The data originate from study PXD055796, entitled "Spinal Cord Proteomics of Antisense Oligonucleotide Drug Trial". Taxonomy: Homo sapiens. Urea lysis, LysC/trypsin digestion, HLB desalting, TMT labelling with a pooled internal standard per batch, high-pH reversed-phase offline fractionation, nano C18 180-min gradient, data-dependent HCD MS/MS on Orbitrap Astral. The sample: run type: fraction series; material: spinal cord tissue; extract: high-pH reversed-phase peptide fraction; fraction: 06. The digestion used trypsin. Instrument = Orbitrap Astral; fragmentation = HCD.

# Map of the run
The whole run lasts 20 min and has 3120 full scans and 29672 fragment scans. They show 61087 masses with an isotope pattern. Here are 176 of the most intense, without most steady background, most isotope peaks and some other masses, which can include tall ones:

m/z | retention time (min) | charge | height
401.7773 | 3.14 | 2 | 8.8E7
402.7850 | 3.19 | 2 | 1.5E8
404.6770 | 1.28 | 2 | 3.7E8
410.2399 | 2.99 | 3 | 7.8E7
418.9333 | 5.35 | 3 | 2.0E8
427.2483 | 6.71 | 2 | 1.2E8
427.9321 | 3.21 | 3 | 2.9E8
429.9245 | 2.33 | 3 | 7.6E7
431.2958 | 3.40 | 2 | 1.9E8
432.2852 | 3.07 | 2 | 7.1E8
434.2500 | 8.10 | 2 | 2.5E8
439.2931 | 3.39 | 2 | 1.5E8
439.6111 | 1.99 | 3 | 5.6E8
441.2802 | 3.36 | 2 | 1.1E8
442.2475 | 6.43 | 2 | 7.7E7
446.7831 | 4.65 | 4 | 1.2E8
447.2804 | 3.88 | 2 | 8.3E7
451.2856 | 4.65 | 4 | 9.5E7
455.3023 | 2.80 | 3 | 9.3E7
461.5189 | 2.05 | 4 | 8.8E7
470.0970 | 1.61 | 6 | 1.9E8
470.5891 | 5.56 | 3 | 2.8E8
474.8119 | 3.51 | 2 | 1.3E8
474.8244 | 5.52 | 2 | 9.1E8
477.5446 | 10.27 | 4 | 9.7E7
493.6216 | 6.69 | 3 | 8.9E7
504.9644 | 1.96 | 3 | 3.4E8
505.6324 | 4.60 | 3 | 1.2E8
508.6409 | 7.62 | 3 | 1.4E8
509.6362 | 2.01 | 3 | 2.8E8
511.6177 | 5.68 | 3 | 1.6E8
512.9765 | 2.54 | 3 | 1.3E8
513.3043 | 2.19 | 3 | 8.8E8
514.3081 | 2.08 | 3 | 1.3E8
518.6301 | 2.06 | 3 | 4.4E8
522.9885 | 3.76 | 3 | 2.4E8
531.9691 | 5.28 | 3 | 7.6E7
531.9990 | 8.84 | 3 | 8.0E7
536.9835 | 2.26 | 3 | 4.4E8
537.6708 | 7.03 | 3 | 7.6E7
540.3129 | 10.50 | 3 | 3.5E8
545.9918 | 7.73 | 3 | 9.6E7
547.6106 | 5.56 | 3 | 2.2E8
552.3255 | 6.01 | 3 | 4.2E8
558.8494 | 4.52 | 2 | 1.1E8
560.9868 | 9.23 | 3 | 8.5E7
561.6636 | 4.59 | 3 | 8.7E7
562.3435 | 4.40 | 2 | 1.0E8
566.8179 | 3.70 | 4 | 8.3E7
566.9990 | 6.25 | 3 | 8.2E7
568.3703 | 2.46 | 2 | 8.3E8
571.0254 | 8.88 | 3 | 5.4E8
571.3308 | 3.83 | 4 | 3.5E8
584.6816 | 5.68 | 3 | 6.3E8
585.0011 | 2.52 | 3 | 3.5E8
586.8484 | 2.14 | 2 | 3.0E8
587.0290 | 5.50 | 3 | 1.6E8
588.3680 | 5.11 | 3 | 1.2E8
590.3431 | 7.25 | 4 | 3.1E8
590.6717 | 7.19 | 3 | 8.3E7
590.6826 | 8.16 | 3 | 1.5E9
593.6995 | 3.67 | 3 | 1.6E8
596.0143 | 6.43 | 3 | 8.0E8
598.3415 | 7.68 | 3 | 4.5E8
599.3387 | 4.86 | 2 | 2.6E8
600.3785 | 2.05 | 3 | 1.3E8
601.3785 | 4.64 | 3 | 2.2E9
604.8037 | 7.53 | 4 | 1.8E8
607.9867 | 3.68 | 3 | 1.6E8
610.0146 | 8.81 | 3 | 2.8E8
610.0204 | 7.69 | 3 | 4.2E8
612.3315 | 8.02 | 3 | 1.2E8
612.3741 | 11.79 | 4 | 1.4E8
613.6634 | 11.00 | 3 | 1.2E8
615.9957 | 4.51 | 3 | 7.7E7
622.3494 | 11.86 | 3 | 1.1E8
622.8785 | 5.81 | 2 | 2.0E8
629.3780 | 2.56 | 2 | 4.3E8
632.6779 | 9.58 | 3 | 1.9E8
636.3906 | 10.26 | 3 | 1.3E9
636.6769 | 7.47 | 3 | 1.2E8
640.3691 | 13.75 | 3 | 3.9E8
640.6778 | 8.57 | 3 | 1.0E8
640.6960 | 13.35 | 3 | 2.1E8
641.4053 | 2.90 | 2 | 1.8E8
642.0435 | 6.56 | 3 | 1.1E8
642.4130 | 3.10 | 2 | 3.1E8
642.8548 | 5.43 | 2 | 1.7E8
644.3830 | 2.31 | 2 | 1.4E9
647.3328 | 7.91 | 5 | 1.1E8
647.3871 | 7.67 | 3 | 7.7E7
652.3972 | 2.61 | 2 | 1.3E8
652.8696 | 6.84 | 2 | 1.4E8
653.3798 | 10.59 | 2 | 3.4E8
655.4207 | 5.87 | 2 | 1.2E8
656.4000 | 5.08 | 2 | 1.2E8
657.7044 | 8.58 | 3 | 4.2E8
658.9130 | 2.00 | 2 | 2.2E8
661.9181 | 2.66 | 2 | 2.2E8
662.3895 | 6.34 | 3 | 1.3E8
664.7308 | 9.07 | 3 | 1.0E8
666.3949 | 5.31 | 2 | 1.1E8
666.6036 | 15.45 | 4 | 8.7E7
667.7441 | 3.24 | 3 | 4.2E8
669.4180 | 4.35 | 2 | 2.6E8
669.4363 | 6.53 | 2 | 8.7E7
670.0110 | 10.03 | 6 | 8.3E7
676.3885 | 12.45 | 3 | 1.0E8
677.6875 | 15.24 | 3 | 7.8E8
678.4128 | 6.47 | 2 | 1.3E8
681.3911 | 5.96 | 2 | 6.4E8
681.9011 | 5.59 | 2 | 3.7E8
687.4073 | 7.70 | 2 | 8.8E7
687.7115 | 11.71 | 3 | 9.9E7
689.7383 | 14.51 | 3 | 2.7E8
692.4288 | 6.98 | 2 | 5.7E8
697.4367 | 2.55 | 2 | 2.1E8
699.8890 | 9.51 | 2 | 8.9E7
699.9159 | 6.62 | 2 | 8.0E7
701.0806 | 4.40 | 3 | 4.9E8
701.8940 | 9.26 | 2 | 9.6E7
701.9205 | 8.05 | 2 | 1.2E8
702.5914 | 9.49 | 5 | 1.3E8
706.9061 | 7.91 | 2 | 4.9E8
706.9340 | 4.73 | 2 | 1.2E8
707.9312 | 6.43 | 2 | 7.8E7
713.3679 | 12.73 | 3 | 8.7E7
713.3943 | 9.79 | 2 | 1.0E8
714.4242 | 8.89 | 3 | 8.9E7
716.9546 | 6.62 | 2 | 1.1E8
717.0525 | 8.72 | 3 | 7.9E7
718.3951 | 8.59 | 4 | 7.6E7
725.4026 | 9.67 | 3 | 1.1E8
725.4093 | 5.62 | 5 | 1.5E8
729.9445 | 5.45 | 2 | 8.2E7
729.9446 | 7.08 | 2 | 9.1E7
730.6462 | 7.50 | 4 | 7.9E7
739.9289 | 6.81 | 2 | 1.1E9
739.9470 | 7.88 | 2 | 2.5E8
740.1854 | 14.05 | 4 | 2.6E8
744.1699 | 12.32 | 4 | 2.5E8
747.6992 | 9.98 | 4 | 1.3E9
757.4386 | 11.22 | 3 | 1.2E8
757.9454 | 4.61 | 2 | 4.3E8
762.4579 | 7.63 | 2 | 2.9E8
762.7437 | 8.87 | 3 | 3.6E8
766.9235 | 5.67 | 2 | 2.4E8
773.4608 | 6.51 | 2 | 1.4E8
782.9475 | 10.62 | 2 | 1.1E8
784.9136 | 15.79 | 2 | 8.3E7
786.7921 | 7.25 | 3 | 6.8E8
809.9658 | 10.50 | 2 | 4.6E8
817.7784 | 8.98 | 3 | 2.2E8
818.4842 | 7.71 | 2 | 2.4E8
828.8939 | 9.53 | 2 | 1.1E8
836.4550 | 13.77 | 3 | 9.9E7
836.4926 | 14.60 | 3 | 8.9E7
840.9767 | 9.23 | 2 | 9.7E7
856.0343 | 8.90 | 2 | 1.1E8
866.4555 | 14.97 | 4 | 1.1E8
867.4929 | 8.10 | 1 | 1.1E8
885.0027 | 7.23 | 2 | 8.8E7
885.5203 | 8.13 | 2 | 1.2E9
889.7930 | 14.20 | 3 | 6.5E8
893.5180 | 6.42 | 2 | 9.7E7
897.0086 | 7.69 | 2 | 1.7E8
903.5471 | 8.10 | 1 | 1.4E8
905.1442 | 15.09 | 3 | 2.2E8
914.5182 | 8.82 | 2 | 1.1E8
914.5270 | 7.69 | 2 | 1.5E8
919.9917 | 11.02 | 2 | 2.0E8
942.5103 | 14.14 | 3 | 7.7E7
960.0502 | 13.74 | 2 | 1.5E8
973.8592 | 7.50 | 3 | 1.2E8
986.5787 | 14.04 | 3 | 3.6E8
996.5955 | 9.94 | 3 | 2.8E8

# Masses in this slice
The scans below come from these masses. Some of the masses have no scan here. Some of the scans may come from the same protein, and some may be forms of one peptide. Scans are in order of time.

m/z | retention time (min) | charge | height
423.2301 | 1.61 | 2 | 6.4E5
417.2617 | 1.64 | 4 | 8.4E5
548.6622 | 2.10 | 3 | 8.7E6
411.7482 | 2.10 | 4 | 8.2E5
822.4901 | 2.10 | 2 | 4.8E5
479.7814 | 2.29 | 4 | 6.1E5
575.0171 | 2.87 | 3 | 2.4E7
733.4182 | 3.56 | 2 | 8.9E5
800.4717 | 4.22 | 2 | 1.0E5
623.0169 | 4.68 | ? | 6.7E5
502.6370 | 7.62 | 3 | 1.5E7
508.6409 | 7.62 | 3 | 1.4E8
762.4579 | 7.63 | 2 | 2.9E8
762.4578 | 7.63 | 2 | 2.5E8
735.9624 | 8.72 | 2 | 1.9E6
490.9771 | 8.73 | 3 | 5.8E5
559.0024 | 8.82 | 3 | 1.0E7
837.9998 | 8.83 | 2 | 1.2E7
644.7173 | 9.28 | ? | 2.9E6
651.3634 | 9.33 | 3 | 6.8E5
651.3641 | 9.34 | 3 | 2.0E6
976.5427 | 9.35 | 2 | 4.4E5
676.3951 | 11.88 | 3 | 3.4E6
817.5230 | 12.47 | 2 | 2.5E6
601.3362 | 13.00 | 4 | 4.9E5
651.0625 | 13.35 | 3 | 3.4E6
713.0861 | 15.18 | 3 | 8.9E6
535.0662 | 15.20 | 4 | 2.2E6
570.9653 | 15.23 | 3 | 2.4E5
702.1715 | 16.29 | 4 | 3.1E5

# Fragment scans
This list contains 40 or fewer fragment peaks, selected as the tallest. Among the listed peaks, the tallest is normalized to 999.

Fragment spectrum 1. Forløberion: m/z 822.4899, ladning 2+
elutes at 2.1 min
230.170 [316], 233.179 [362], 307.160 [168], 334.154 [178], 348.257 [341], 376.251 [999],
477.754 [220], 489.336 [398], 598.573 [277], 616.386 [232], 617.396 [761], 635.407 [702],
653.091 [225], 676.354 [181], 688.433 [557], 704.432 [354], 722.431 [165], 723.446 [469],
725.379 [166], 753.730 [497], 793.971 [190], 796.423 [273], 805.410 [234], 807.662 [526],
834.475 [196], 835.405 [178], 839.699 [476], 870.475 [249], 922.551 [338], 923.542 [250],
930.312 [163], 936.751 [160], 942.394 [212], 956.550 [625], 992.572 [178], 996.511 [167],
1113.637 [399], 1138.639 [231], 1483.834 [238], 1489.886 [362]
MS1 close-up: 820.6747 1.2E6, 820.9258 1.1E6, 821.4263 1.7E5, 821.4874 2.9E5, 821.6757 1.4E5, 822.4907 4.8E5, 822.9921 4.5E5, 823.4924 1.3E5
Leading candidate: [TMTpro]-ALQAPHSPSK[TMTpro] (prob. 0.99)
Source protein: Pre-B-cell leukemia transcription factor-interacting protein 1 (PBXIP1, Q96AQ6)
Fragment annotation:
376.25 b1
617.40 b3
635.41 y3
956.55 y6
688.43 b4
489.34 b2
704.43 y4-H2O
348.26 a1
922.55 b6
722.43 y4

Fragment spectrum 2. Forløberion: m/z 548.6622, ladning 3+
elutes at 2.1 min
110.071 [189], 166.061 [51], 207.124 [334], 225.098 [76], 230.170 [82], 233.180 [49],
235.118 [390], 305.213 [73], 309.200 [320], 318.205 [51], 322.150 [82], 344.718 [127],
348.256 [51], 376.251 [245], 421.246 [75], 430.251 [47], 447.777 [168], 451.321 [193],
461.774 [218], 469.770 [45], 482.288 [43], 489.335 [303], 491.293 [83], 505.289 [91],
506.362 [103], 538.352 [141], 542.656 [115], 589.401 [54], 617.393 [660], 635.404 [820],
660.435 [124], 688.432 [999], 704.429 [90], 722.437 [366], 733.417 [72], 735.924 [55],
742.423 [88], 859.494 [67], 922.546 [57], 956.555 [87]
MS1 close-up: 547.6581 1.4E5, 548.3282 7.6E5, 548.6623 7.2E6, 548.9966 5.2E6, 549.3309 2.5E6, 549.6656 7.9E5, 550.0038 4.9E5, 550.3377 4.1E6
Same neutral mass as scan 1, at another charge and at about the same time. Recurring here: that scan's b1, b2, b3, b4, b6, y3, y4 and y6.
Leading candidate: [TMTpro]-ALQAPHSPSK[TMTpro] (prob. 0.99)
Source protein: Pre-B-cell leukemia transcription factor-interacting protein 1 (PBXIP1, Q96AQ6)
Fragment annotation:
688.43 b4
635.40 y3
617.39 b3
235.12 int(PH)
722.44 y4
207.12 int(PH-CO)
309.20 y3-H2O++
489.34 b2
376.25 b1
461.77 b6++
451.32 y1
110.07 H immonium
538.35 y2
660.44 a4
542.66 p-H2O+++
505.29 b7++
704.43 y4-H2O
956.56 y6
322.15 int(PHS)
225.10 int(HS)
421.25 y5-H2O++
305.21 intact tag
859.49 y5
922.55 b6
589.40 a3
318.21 y3++
348.26 a1
430.25 y5++
469.77 y6-H2O++

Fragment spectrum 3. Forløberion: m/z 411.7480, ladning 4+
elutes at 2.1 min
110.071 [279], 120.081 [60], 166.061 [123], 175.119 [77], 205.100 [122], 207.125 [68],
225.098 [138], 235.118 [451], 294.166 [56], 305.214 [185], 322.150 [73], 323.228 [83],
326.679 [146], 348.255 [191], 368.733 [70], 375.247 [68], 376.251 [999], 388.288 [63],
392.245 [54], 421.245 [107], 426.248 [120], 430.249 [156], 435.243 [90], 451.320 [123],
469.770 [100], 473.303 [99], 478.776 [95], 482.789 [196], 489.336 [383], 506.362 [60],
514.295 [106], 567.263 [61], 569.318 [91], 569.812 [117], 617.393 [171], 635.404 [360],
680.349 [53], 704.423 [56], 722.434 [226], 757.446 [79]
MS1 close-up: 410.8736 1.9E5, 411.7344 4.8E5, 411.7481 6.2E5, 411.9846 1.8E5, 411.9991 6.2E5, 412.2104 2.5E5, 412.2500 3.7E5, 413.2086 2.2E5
The same neutral mass as scan 2, in a different charge state and at about the same time. The peaks in common include that scan's b1, b2, b3, y1, y3, y4 and y5++.
Leading candidate: [TMTpro]-ALQAPHSPSK[TMTpro] (prob. 0.99)
Source protein: Pre-B-cell leukemia transcription factor-interacting protein 1 (PBXIP1, Q96AQ6)
Fragment annotation:
376.25 b1
235.12 int(PH)
489.34 b2
635.40 y3
110.07 H immonium
722.43 y4
348.26 a1
305.21 intact tag
617.39 b3
430.25 y5++
225.10 int(HS)
451.32 y1
569.81 y8-NH3++
421.25 y5-H2O++
514.30 y7++
469.77 y6-H2O++
478.78 y6++
569.32 y8-H2O++
322.15 int(PHS)
207.13 int(PH-CO)
704.42 y4-H2O

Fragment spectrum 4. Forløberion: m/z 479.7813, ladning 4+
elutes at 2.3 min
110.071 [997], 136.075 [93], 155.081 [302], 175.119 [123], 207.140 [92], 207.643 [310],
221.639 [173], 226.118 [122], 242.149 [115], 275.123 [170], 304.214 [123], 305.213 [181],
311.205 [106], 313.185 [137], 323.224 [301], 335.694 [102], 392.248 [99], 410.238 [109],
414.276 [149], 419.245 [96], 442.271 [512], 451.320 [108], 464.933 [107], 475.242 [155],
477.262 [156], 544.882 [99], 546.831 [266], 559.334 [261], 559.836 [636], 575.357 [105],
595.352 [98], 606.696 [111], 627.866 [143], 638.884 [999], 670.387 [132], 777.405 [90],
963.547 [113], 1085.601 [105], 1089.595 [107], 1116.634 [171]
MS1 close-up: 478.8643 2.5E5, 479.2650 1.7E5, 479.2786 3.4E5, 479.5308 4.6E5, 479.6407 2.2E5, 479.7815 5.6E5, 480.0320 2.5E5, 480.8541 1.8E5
Leading candidate: [TMTpro]-HLDGPGVTRPMK[TMTpro] (prob. 0.70)
Source protein: Coagulation factor XIII A chain (F13A1, P00488), if the peptide is right
Fragment annotation:
110.07 H immonium
442.27 b1
546.83 y7++
305.21 intact tag
221.64 b1++
414.28 a1
670.39 b3
451.32 y1
335.69 b3++
595.35 y8++

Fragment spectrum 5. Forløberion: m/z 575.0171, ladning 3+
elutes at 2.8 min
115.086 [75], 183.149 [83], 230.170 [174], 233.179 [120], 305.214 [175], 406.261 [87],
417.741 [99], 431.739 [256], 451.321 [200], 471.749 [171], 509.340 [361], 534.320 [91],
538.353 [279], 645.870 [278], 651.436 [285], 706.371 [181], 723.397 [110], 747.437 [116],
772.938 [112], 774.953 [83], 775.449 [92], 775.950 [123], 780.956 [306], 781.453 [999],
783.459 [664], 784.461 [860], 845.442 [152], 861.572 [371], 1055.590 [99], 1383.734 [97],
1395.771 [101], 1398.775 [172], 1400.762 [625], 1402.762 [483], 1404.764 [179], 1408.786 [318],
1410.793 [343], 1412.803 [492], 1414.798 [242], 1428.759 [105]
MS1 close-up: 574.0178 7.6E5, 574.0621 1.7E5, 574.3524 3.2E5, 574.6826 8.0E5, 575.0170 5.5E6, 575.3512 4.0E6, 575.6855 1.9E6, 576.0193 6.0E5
Leading candidate: [TMTpro]-TQGDRPLLSK[TMTpro] (prob. 0.99)
Source protein: Carnosine synthase 1 (CARNS1, A5YM72)
Fragment annotation:
861.57 y5
509.34 y6++
651.44 y3
538.35 y2
431.74 b5++
451.32 y1
706.37 b4
305.21 intact tag
471.75 b6-NH3++
845.44 b5-NH3
1055.59 b7-NH3
534.32 b2
406.26 b1

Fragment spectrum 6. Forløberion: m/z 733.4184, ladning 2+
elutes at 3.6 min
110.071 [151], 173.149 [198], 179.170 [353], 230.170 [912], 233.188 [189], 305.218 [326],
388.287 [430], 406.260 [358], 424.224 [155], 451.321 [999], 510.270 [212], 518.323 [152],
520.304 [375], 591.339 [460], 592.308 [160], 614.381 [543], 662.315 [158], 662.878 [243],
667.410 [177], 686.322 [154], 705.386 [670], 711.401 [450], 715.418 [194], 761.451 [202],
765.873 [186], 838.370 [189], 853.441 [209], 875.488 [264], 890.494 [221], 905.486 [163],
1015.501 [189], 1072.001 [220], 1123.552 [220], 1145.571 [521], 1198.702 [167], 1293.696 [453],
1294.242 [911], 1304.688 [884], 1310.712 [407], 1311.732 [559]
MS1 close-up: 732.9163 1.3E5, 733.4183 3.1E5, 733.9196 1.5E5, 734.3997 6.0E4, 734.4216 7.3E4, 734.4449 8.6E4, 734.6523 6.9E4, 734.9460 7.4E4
Leading candidate: [TMTpro]-TNANFYK[TMTpro] (prob. 0.99)
Source protein: Dual specificity protein phosphatase 3 (DUSP3, P51452)
Fragment annotation:
451.32 y1
705.39 b4
614.38 y2
591.34 b3
520.30 b2
406.26 b1
875.49 y4
761.45 y3
1015.50 b6

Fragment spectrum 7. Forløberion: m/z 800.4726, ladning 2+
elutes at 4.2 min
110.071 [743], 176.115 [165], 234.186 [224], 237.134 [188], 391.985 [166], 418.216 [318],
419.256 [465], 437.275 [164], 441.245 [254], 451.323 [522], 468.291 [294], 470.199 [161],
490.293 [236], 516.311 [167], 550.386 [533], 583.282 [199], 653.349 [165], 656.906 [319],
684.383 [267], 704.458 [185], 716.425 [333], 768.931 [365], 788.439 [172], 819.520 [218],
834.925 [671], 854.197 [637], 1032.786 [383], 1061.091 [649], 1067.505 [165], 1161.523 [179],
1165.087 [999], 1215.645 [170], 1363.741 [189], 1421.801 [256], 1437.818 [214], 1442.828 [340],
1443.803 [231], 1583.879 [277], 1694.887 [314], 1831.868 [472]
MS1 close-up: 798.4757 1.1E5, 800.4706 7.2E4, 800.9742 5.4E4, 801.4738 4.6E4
Leading candidate: [TMTpro]-NPVTGNYVK[TMTpro] (prob. 0.99)
Source protein: 5'-AMP-activated protein kinase catalytic subunit alpha-2 (PRKAA2, P54646)
Fragment annotation:
550.39 y2
451.32 y1
419.26 b1
716.43 b4
516.31 b2

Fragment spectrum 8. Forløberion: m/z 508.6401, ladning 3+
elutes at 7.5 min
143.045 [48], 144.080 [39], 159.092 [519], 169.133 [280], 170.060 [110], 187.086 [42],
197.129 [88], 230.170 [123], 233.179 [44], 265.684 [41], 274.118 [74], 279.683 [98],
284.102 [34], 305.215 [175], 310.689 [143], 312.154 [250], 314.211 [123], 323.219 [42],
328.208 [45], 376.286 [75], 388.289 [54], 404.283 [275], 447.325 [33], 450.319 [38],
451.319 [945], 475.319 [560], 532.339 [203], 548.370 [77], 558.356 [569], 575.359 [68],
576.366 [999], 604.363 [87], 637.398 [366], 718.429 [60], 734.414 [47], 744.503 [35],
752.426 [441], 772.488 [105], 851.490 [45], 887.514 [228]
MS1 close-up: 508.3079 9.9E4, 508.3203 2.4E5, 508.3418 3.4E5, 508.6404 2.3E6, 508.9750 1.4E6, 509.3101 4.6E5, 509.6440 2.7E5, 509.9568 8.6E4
Leading candidate: [TMTpro]-VATPVDWK[TMTpro] (prob. 0.99)
Source protein: Peroxiredoxin-6 (PRDX6, P30041)
Fragment annotation:
576.37 b3
451.32 y1
558.36 b3-H2O
475.32 b2
159.09 W immonium
752.43 y3
637.40 y2
169.13 int(PV-CO)
404.28 b1
312.15 int(PVD)
887.51 b6
305.22 intact tag
310.69 y2-NH3++
772.49 b5
197.13 int(PV)
548.37 a3
376.29 a1
734.41 y3-H2O
851.49 y4
447.33 a2

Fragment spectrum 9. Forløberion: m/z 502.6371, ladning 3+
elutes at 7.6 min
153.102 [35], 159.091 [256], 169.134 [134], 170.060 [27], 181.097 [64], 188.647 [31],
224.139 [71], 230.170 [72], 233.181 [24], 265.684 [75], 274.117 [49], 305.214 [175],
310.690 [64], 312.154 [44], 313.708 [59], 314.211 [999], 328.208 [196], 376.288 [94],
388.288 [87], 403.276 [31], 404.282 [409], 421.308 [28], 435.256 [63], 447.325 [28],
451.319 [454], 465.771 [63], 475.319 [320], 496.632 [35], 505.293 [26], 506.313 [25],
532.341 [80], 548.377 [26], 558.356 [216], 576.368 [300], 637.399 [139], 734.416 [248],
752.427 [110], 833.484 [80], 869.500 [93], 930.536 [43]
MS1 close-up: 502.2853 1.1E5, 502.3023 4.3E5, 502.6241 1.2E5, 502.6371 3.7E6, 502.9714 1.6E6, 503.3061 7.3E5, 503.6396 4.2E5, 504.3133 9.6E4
Against scan 8, this peptide measures about 18.01 Da lighter. Shared peaks include that scan's b1, b2, b3, y1 and y2. Moved by the same mass: that scan's b6 to 869.50, y3 to 734.42, y4 to 833.48.
Leading candidate: [TMTpro]-VATPVD[Dehydrated]WK[TMTpro] (prob. 0.80)
Source protein: Peroxiredoxin-6 (PRDX6, P30041), if the peptide is right
Fragment annotation:
451.32 y1
404.28 b1
475.32 b2
576.37 b3
159.09 W immonium
734.42 y3
558.36 b3-H2O
305.21 intact tag
637.40 y2
376.29 a1
869.50 b6
833.48 y4
310.69 y2-NH3++
465.77 y5++
930.54 y5
496.63 p-H2O+++
447.33 a2
548.38 a3

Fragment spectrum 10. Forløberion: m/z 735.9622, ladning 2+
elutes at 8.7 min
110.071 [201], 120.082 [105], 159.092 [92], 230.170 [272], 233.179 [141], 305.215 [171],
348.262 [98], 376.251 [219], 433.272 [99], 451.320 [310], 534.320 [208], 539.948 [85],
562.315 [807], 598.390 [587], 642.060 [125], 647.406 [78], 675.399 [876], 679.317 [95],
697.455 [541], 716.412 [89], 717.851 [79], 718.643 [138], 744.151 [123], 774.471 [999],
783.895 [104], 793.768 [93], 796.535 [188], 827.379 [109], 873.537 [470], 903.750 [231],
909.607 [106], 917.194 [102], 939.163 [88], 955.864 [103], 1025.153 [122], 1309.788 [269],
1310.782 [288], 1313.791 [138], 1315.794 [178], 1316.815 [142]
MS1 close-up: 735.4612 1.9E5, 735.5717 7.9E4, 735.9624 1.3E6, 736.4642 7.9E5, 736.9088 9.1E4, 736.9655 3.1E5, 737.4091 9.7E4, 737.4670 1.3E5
Leading candidate: [TMTpro]-AGEIVVFK[TMTpro] (prob. 0.99)
Source protein: Signal peptidase complex catalytic subunit SEC11C (SEC11C, Q9BY50)
Fragment annotation:
774.47 b5
675.40 b4
562.32 b3
598.39 y2
697.46 y3
873.54 b6
451.32 y1
376.25 b1
534.32 a3
305.22 intact tag
909.61 y5
120.08 F immonium
433.27 b2
647.41 a4

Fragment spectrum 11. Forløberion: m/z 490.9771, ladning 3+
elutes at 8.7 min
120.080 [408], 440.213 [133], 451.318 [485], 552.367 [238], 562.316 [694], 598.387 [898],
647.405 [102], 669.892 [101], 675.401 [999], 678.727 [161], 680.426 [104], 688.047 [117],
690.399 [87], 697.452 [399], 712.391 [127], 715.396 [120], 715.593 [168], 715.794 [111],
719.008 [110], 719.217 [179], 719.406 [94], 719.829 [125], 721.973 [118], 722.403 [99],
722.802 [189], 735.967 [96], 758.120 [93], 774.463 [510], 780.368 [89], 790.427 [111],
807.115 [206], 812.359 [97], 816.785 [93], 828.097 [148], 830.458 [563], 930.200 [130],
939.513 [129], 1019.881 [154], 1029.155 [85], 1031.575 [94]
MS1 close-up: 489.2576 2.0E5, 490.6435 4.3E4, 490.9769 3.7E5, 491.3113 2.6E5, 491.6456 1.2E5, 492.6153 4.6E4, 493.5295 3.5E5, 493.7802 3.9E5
Same neutral mass as scan 10, at another charge and at about the same time. Recurring here: scan 10's b3, b4, b5, y1, y2 and y3.
Leading candidate: [TMTpro]-AGEIVVFK[TMTpro] (prob. 0.99)
Source protein: Signal peptidase complex catalytic subunit SEC11C (SEC11C, Q9BY50)
Fragment annotation:
675.40 b4
598.39 y2
562.32 b3
774.46 b5
451.32 y1
120.08 F immonium
697.45 y3
680.43 y3-NH3
647.41 a4

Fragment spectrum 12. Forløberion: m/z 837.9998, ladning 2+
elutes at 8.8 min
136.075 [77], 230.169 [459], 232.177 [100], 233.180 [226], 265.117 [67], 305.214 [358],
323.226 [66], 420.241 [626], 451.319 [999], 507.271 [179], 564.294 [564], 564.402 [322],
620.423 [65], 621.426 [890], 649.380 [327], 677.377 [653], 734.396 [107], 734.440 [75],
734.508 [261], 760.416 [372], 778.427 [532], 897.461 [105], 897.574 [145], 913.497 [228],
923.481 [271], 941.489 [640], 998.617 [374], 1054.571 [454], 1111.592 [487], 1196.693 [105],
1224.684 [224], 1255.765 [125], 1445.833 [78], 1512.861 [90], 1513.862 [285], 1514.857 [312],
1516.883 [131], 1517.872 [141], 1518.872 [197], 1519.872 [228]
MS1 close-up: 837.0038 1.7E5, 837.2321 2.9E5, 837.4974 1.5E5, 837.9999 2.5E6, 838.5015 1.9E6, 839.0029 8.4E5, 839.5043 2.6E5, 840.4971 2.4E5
Leading candidate: [TMTpro]-DSGITYLGIK[TMTpro] (prob. 0.99)
Source protein: Dual specificity protein phosphatase 3 (DUSP3, P51452)
Fragment annotation:
451.32 y1
621.43 y3
677.38 b4
941.49 b6
420.24 b1
564.29 b3
778.43 b5
1111.59 b8
1054.57 b7
998.62 y6
760.42 b5-H2O
305.21 intact tag
649.38 a4
564.40 y2
923.48 b6-H2O
734.51 y4
913.50 a6
1224.68 b9
507.27 b2
897.57 y5
1255.77 y9
136.08 Y immonium
265.12 int(TY)

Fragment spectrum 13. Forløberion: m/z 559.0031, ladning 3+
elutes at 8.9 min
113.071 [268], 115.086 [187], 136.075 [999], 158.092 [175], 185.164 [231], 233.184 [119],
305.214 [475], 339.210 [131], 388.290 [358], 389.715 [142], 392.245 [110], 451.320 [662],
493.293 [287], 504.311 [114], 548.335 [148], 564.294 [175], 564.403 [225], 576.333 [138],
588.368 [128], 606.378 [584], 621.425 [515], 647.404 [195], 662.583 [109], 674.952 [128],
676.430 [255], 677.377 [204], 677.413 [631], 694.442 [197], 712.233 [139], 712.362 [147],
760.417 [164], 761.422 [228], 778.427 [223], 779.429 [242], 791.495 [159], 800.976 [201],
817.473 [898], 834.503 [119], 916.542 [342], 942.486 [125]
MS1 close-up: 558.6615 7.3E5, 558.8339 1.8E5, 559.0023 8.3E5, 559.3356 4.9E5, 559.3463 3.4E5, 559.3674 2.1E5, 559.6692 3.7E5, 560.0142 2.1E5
The same neutral mass as scan 12, in a different charge state and at about the same time. The peaks in common include scan 12's b3, b4, b5, y1, y2 and y3.
Leading candidate: [TMTpro]-DSGITYLGIK[TMTpro] (prob. 0.98)
Source protein: Dual specificity protein phosphatase 3 (DUSP3, P51452)
Fragment annotation:
136.08 Y immonium
451.32 y1
621.43 y3
305.21 intact tag
564.40 y2
778.43 b5
677.38 b4
564.29 b3
760.42 b5-H2O
392.25 a1

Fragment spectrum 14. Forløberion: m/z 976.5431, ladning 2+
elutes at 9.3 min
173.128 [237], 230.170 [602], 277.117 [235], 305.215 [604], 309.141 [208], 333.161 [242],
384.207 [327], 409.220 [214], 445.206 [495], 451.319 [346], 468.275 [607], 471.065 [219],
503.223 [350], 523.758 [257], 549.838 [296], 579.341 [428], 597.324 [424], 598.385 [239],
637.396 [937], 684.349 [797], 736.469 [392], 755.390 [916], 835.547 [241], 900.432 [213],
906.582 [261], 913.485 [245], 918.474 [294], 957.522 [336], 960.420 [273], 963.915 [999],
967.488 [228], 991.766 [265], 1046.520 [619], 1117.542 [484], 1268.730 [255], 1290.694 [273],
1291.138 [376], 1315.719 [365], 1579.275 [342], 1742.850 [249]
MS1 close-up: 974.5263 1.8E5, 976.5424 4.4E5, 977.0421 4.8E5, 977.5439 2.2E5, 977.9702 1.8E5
Leading candidate: [TMTpro]-YESAYQAVVWK[TMTpro] (prob. 0.99)
Source protein: Stonin-1 (STON1, Q9Y6Q2)
Fragment annotation:
637.40 y2
755.39 b4
684.35 b3
1046.52 b6
468.28 b1
305.22 intact tag
1117.54 b7
597.32 b2
736.47 y3
451.32 y1
906.58 y5
1268.73 y8
835.55 y4
900.43 b5-H2O

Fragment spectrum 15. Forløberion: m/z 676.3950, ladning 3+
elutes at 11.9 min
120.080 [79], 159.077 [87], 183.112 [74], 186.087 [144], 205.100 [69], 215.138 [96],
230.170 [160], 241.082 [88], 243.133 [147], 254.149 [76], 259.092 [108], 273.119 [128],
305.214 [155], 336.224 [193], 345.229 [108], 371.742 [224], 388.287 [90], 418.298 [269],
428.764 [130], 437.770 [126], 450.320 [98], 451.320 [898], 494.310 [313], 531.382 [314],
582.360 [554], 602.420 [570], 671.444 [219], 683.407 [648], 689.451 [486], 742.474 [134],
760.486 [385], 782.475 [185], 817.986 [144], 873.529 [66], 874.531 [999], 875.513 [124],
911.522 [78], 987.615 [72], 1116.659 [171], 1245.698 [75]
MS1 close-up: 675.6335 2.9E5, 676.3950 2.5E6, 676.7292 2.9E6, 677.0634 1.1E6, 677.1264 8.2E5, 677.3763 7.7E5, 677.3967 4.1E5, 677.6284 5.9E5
Leading candidate: [TMTpro]-LLASANLEEVTMK[TMTpro] (prob. 0.99)
Source protein: Protein DEK (DEK, P35659)
Fragment annotation:
874.53 b6
451.32 y1
683.41 y3
602.42 b3
582.36 y2
689.45 b4
760.49 b5
531.38 b2
418.30 b1
671.44 b4-H2O
782.48 y4
1116.66 b8
305.21 intact tag
243.13 int(LE)
186.09 int(AN)
742.47 b5-H2O
273.12 int(SAN)
259.09 int(EE)
215.14 int(LE-CO)
241.08 int(EE-H2O)
159.08 int(AS)
911.52 y5
1245.70 b9
987.62 b7

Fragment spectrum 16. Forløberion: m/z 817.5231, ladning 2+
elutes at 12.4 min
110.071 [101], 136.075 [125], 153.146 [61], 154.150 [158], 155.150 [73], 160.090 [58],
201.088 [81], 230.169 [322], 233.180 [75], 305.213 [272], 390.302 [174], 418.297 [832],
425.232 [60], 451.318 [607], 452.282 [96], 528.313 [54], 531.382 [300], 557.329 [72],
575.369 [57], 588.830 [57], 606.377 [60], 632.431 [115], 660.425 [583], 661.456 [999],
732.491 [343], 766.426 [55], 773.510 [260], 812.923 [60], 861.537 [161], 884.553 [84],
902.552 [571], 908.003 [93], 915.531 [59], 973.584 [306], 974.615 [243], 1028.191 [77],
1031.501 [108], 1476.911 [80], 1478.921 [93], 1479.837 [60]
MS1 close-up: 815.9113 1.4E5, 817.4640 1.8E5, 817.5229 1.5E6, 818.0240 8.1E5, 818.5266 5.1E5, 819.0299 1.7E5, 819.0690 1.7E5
Leading candidate: [TMTpro]-LLELEAPLK[TMTpro] (prob. 0.99)
Source protein: Serine/threonine-protein phosphatase PP1-alpha catalytic subunit (PPP1CA, P62136) (or a close relative)
Fragment annotation:
661.46 y3
418.30 b1
451.32 y1
660.43 b3
902.55 b5
732.49 y4
973.58 b6
531.38 b2
305.21 intact tag
773.51 b4
974.62 y6
390.30 a1
861.54 y5
632.43 a3
201.09 int(EA)

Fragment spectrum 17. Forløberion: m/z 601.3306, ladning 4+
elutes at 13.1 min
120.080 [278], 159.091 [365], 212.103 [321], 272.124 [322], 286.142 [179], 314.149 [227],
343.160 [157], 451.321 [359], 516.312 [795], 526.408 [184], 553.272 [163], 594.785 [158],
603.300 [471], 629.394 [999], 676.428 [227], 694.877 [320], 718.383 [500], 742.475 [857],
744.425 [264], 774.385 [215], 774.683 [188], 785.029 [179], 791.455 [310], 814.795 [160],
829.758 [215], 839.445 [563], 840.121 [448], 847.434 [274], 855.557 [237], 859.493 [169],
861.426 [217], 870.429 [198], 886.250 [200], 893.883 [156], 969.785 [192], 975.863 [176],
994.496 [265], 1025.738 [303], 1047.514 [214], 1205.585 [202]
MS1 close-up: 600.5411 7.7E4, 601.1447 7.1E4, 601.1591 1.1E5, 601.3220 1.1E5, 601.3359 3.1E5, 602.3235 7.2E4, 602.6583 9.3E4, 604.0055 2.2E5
Leading candidate: [TMTpro]-PGGLLLGDVAPNFEANTTVGR (prob. 0.90)
Source protein: Peroxiredoxin-6 (PRDX6, P30041)
Fragment annotation:
629.39 b4
742.48 b5
516.31 b3
718.38 y7
603.30 y11++
272.12 int(GDV)
212.10 int(PN)
120.08 F immonium
847.43 y8
994.50 y9
855.56 b6
774.39 y15++
1205.59 y11
286.14 int(LGD)
594.79 y11-NH3++
343.16 int(GDVA)

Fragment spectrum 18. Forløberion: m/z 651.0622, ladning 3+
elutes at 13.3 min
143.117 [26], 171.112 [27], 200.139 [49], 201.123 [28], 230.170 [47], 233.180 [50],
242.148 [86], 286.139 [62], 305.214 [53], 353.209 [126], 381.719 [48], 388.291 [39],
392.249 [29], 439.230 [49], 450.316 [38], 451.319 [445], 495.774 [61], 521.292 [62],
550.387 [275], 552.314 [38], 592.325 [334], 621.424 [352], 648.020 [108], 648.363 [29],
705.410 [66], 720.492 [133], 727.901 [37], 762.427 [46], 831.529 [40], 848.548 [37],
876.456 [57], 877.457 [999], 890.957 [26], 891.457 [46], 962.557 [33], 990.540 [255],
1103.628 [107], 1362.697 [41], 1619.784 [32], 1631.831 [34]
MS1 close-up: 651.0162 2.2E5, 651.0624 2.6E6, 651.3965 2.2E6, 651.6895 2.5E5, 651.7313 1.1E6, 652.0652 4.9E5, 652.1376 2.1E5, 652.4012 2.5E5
Leading candidate: [TMTpro]-SEALGDILQVAVK[TMTpro] (prob. 0.99)
Source protein: Carnosine synthase 1 (CARNS1, A5YM72)
Fragment annotation:
877.46 b6
451.32 y1
621.42 y3
592.33 b3
550.39 y2
990.54 b7
720.49 y4
1103.63 b8
242.15 int(LQ)
705.41 b4
286.14 int(LGD)
521.29 b2
305.21 intact tag
762.43 b5
831.53 y5-NH3
848.55 y5
392.25 b1
171.11 int(LG)
143.12 int(LG-CO)

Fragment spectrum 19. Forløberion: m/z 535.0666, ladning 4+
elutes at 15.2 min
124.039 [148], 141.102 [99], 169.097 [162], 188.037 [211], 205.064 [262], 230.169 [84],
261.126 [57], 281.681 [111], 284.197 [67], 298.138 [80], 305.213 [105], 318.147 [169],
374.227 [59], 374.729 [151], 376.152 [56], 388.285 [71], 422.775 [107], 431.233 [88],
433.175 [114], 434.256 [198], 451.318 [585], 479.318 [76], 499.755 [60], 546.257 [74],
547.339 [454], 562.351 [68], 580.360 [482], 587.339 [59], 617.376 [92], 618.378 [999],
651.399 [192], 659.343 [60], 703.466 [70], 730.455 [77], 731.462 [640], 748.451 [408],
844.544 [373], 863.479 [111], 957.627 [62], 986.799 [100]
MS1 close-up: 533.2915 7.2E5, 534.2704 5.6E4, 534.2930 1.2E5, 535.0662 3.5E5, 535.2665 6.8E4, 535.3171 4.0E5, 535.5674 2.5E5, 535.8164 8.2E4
Leading candidate: [TMTpro]-ELAILLGM[Oxidation]LDPAEK[TMTpro] (prob. 0.99)
Source protein: Peroxiredoxin-6 (PRDX6, P30041)
Fragment annotation:
618.38 b3
731.46 b4
451.32 y1
580.36 y2
547.34 b2
748.45 y4
844.54 b5
205.06 int(GM[Oxidation])
434.26 b1
651.40 y3
318.15 int(LGM[Oxidation])
169.10 int(PA)
374.73 y4++
433.18 int(GM[Oxidation]LD)
281.68 y2-H2O++
863.48 y5
305.21 intact tag
141.10 int(PA-CO)
431.23 int(LLGM[Oxidation])
298.14 int(PAE)
703.47 a4
562.35 y2-H2O
284.20 int(LLG)
957.63 b6
261.13 int(M[Oxidation]L)
376.15 int(M[Oxidation]LD)

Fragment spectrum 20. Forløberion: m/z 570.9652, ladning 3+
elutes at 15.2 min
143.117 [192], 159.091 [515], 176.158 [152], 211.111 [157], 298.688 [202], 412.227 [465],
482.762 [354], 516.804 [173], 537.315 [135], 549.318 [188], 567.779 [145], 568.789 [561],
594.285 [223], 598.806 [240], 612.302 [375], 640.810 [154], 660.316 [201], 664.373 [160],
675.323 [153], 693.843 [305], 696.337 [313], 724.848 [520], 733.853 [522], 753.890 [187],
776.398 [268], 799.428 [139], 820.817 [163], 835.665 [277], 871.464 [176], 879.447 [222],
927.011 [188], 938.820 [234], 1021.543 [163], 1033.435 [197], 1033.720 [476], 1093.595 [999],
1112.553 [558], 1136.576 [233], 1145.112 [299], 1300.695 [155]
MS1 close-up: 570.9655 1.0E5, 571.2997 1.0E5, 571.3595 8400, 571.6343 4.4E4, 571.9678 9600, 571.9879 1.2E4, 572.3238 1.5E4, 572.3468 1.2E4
Leading candidate: [TMTpro]-FHDFLGDSWGIL (prob. 0.50)
Source protein: Peroxiredoxin-6 (PRDX6, P30041), if the peptide is right
Fragment annotation:
568.79 b7++
733.85 b10++
724.85 b10-H2O++
159.09 W immonium
612.30 b8++
482.76 b5++
696.34 b9-H2O++
1136.58 b7
1021.54 b6

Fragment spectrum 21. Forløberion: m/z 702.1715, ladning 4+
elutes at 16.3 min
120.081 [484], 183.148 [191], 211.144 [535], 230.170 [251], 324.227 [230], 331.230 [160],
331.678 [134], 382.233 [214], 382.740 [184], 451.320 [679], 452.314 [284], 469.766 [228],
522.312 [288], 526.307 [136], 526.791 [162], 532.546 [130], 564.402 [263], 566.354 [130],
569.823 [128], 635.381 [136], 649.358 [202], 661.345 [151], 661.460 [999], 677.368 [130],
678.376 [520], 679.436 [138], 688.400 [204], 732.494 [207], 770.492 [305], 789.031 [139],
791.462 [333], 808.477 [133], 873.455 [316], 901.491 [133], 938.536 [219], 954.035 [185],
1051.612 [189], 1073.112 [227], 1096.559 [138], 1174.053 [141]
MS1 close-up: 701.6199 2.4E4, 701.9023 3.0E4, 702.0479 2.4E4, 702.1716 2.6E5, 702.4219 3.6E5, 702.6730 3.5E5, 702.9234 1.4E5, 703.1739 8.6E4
Relative to scan 16, the neutral mass is about 1171.63 Da heavier. Shared peaks include scan 16's y1, y3 and y4.
Leading candidate: [TMTpro]-SR[Deamidated]EIFLSQPILLELEAPLK[TMTpro] (prob. 0.90)
Source protein: Serine/threonine-protein phosphatase PP1-alpha catalytic subunit (PPP1CA, P62136) (or a close relative)
Fragment annotation:
661.46 y3
451.32 y1
211.14 int(PI)
678.38 b3
120.08 F immonium
791.46 b4
770.49 y11++
564.40 y2
324.23 int(PIL)
469.77 b5++
1073.11 b16++
938.54 b5
732.49 y4
183.15 int(PI-CO)
1051.61 b6
331.23 y3++
661.35 b3-NH3
679.44 int(PILLEL)
526.31 b6++
566.35 int(PILLE)
569.82 b7++

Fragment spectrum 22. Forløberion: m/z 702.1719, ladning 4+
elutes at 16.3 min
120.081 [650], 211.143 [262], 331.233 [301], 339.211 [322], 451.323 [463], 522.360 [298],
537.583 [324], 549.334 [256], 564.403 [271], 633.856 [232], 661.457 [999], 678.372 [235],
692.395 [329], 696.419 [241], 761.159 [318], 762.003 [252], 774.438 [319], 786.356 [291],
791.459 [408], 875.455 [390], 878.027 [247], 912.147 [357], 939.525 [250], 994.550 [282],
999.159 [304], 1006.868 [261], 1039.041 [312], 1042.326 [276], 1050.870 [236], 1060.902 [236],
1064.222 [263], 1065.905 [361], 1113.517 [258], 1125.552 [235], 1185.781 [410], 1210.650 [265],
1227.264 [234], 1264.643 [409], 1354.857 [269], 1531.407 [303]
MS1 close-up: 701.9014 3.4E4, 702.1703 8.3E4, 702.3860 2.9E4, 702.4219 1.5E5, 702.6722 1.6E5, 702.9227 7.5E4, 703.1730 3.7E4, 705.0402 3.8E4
Leading candidate: [TMTpro]-SR[Deamidated]EIFLSQPILLELEAPLK[TMTpro] (prob. 0.40)
Source protein: Serine/threonine-protein phosphatase PP1-alpha catalytic subunit (PPP1CA, P62136) (or a close relative), if the peptide is right
Fragment annotation:
661.46 y3
120.08 F immonium
451.32 y1
791.46 b4
774.44 b4-NH3
331.23 y3++
564.40 y2
549.33 b2
878.03 y13++
678.37 b3
633.86 b8++

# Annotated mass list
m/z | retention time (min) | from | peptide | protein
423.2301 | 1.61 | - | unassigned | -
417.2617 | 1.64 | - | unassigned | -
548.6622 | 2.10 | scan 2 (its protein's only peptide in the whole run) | [TMTpro]-ALQAPHSPSK[TMTpro] | PBXIP1 (rests on one peptide)
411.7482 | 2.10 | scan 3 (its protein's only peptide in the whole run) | [TMTpro]-ALQAPHSPSK[TMTpro] | PBXIP1 (rests on one peptide)
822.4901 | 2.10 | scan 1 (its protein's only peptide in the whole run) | [TMTpro]-ALQAPHSPSK[TMTpro] | PBXIP1 (rests on one peptide)
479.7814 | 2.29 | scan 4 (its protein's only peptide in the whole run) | [TMTpro]-HLDGPGVTRPMK[TMTpro] (uncertain) | F13A1, if the peptide is right (rests on one peptide)
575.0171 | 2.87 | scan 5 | [TMTpro]-TQGDRPLLSK[TMTpro] | CARNS1
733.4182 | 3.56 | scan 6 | [TMTpro]-TNANFYK[TMTpro] | DUSP3
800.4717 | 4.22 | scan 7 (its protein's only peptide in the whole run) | [TMTpro]-NPVTGNYVK[TMTpro] | PRKAA2 (rests on one peptide)
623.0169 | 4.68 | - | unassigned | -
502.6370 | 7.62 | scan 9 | [TMTpro]-VATPVD[Dehydrated]WK[TMTpro] (uncertain) | PRDX6, if the peptide is right
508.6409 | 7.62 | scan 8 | [TMTpro]-VATPVDWK[TMTpro] | PRDX6
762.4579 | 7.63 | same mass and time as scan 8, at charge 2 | [TMTpro]-VATPVDWK[TMTpro] | PRDX6
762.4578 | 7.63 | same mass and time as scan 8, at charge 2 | [TMTpro]-VATPVDWK[TMTpro] | PRDX6
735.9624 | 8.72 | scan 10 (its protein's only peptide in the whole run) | [TMTpro]-AGEIVVFK[TMTpro] | SEC11C (rests on one peptide)
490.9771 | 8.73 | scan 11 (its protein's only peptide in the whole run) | [TMTpro]-AGEIVVFK[TMTpro] | SEC11C (rests on one peptide)
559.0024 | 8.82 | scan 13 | [TMTpro]-DSGITYLGIK[TMTpro] | DUSP3
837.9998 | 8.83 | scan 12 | [TMTpro]-DSGITYLGIK[TMTpro] | DUSP3
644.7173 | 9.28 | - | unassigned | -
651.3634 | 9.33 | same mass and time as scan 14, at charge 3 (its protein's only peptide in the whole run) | [TMTpro]-YESAYQAVVWK[TMTpro] | STON1 (rests on one peptide)
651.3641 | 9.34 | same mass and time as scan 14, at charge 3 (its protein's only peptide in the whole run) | [TMTpro]-YESAYQAVVWK[TMTpro] | STON1 (rests on one peptide)
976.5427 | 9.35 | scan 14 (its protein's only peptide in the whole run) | [TMTpro]-YESAYQAVVWK[TMTpro] | STON1 (rests on one peptide)
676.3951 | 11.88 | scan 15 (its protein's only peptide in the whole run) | [TMTpro]-LLASANLEEVTMK[TMTpro] | DEK (rests on one peptide)
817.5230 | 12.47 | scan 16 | [TMTpro]-LLELEAPLK[TMTpro] | PPP1CA (or a close relative)
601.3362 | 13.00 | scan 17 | [TMTpro]-PGGLLLGDVAPNFEANTTVGR | PRDX6
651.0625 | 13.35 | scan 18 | [TMTpro]-SEALGDILQVAVK[TMTpro] | CARNS1
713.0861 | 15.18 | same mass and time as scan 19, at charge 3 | [TMTpro]-ELAILLGM[Oxidation]LDPAEK[TMTpro] | PRDX6
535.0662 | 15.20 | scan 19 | [TMTpro]-ELAILLGM[Oxidation]LDPAEK[TMTpro] | PRDX6
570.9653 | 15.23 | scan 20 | [TMTpro]-FHDFLGDSWGIL (uncertain) | PRDX6, if the peptide is right
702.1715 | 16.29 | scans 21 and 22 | [TMTpro]-SR[Deamidated]EIFLSQPILLELEAPLK[TMTpro] | PPP1CA (or a close relative)

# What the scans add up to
- Scans 5 and 18: 2 peptides of Carnosine synthase 1 (CARNS1, A5YM72). These scans cover residues 153-165 and 239-248 of its 827 residues.
- Scans 6, 12 and 13: 2 peptides of Dual specificity protein phosphatase 3 (DUSP3, P51452). These scans cover residues 73-89 of its 185 residues.
- Scans 8, 17 and 19: 3 peptides of Peroxiredoxin-6 (PRDX6, P30041). These scans cover residues 2-22, 109-122 and 175-182 of its 224 residues. Scans 9 and 20 may belong here too.
- Scans 16 and 21: 2 peptides of Serine/threonine-protein phosphatase PP1-alpha catalytic subunit (PPP1CA, P62136). These scans cover residues 42-60 of its 330 residues. Each could also come from a close relative. Scan 22 may belong here too.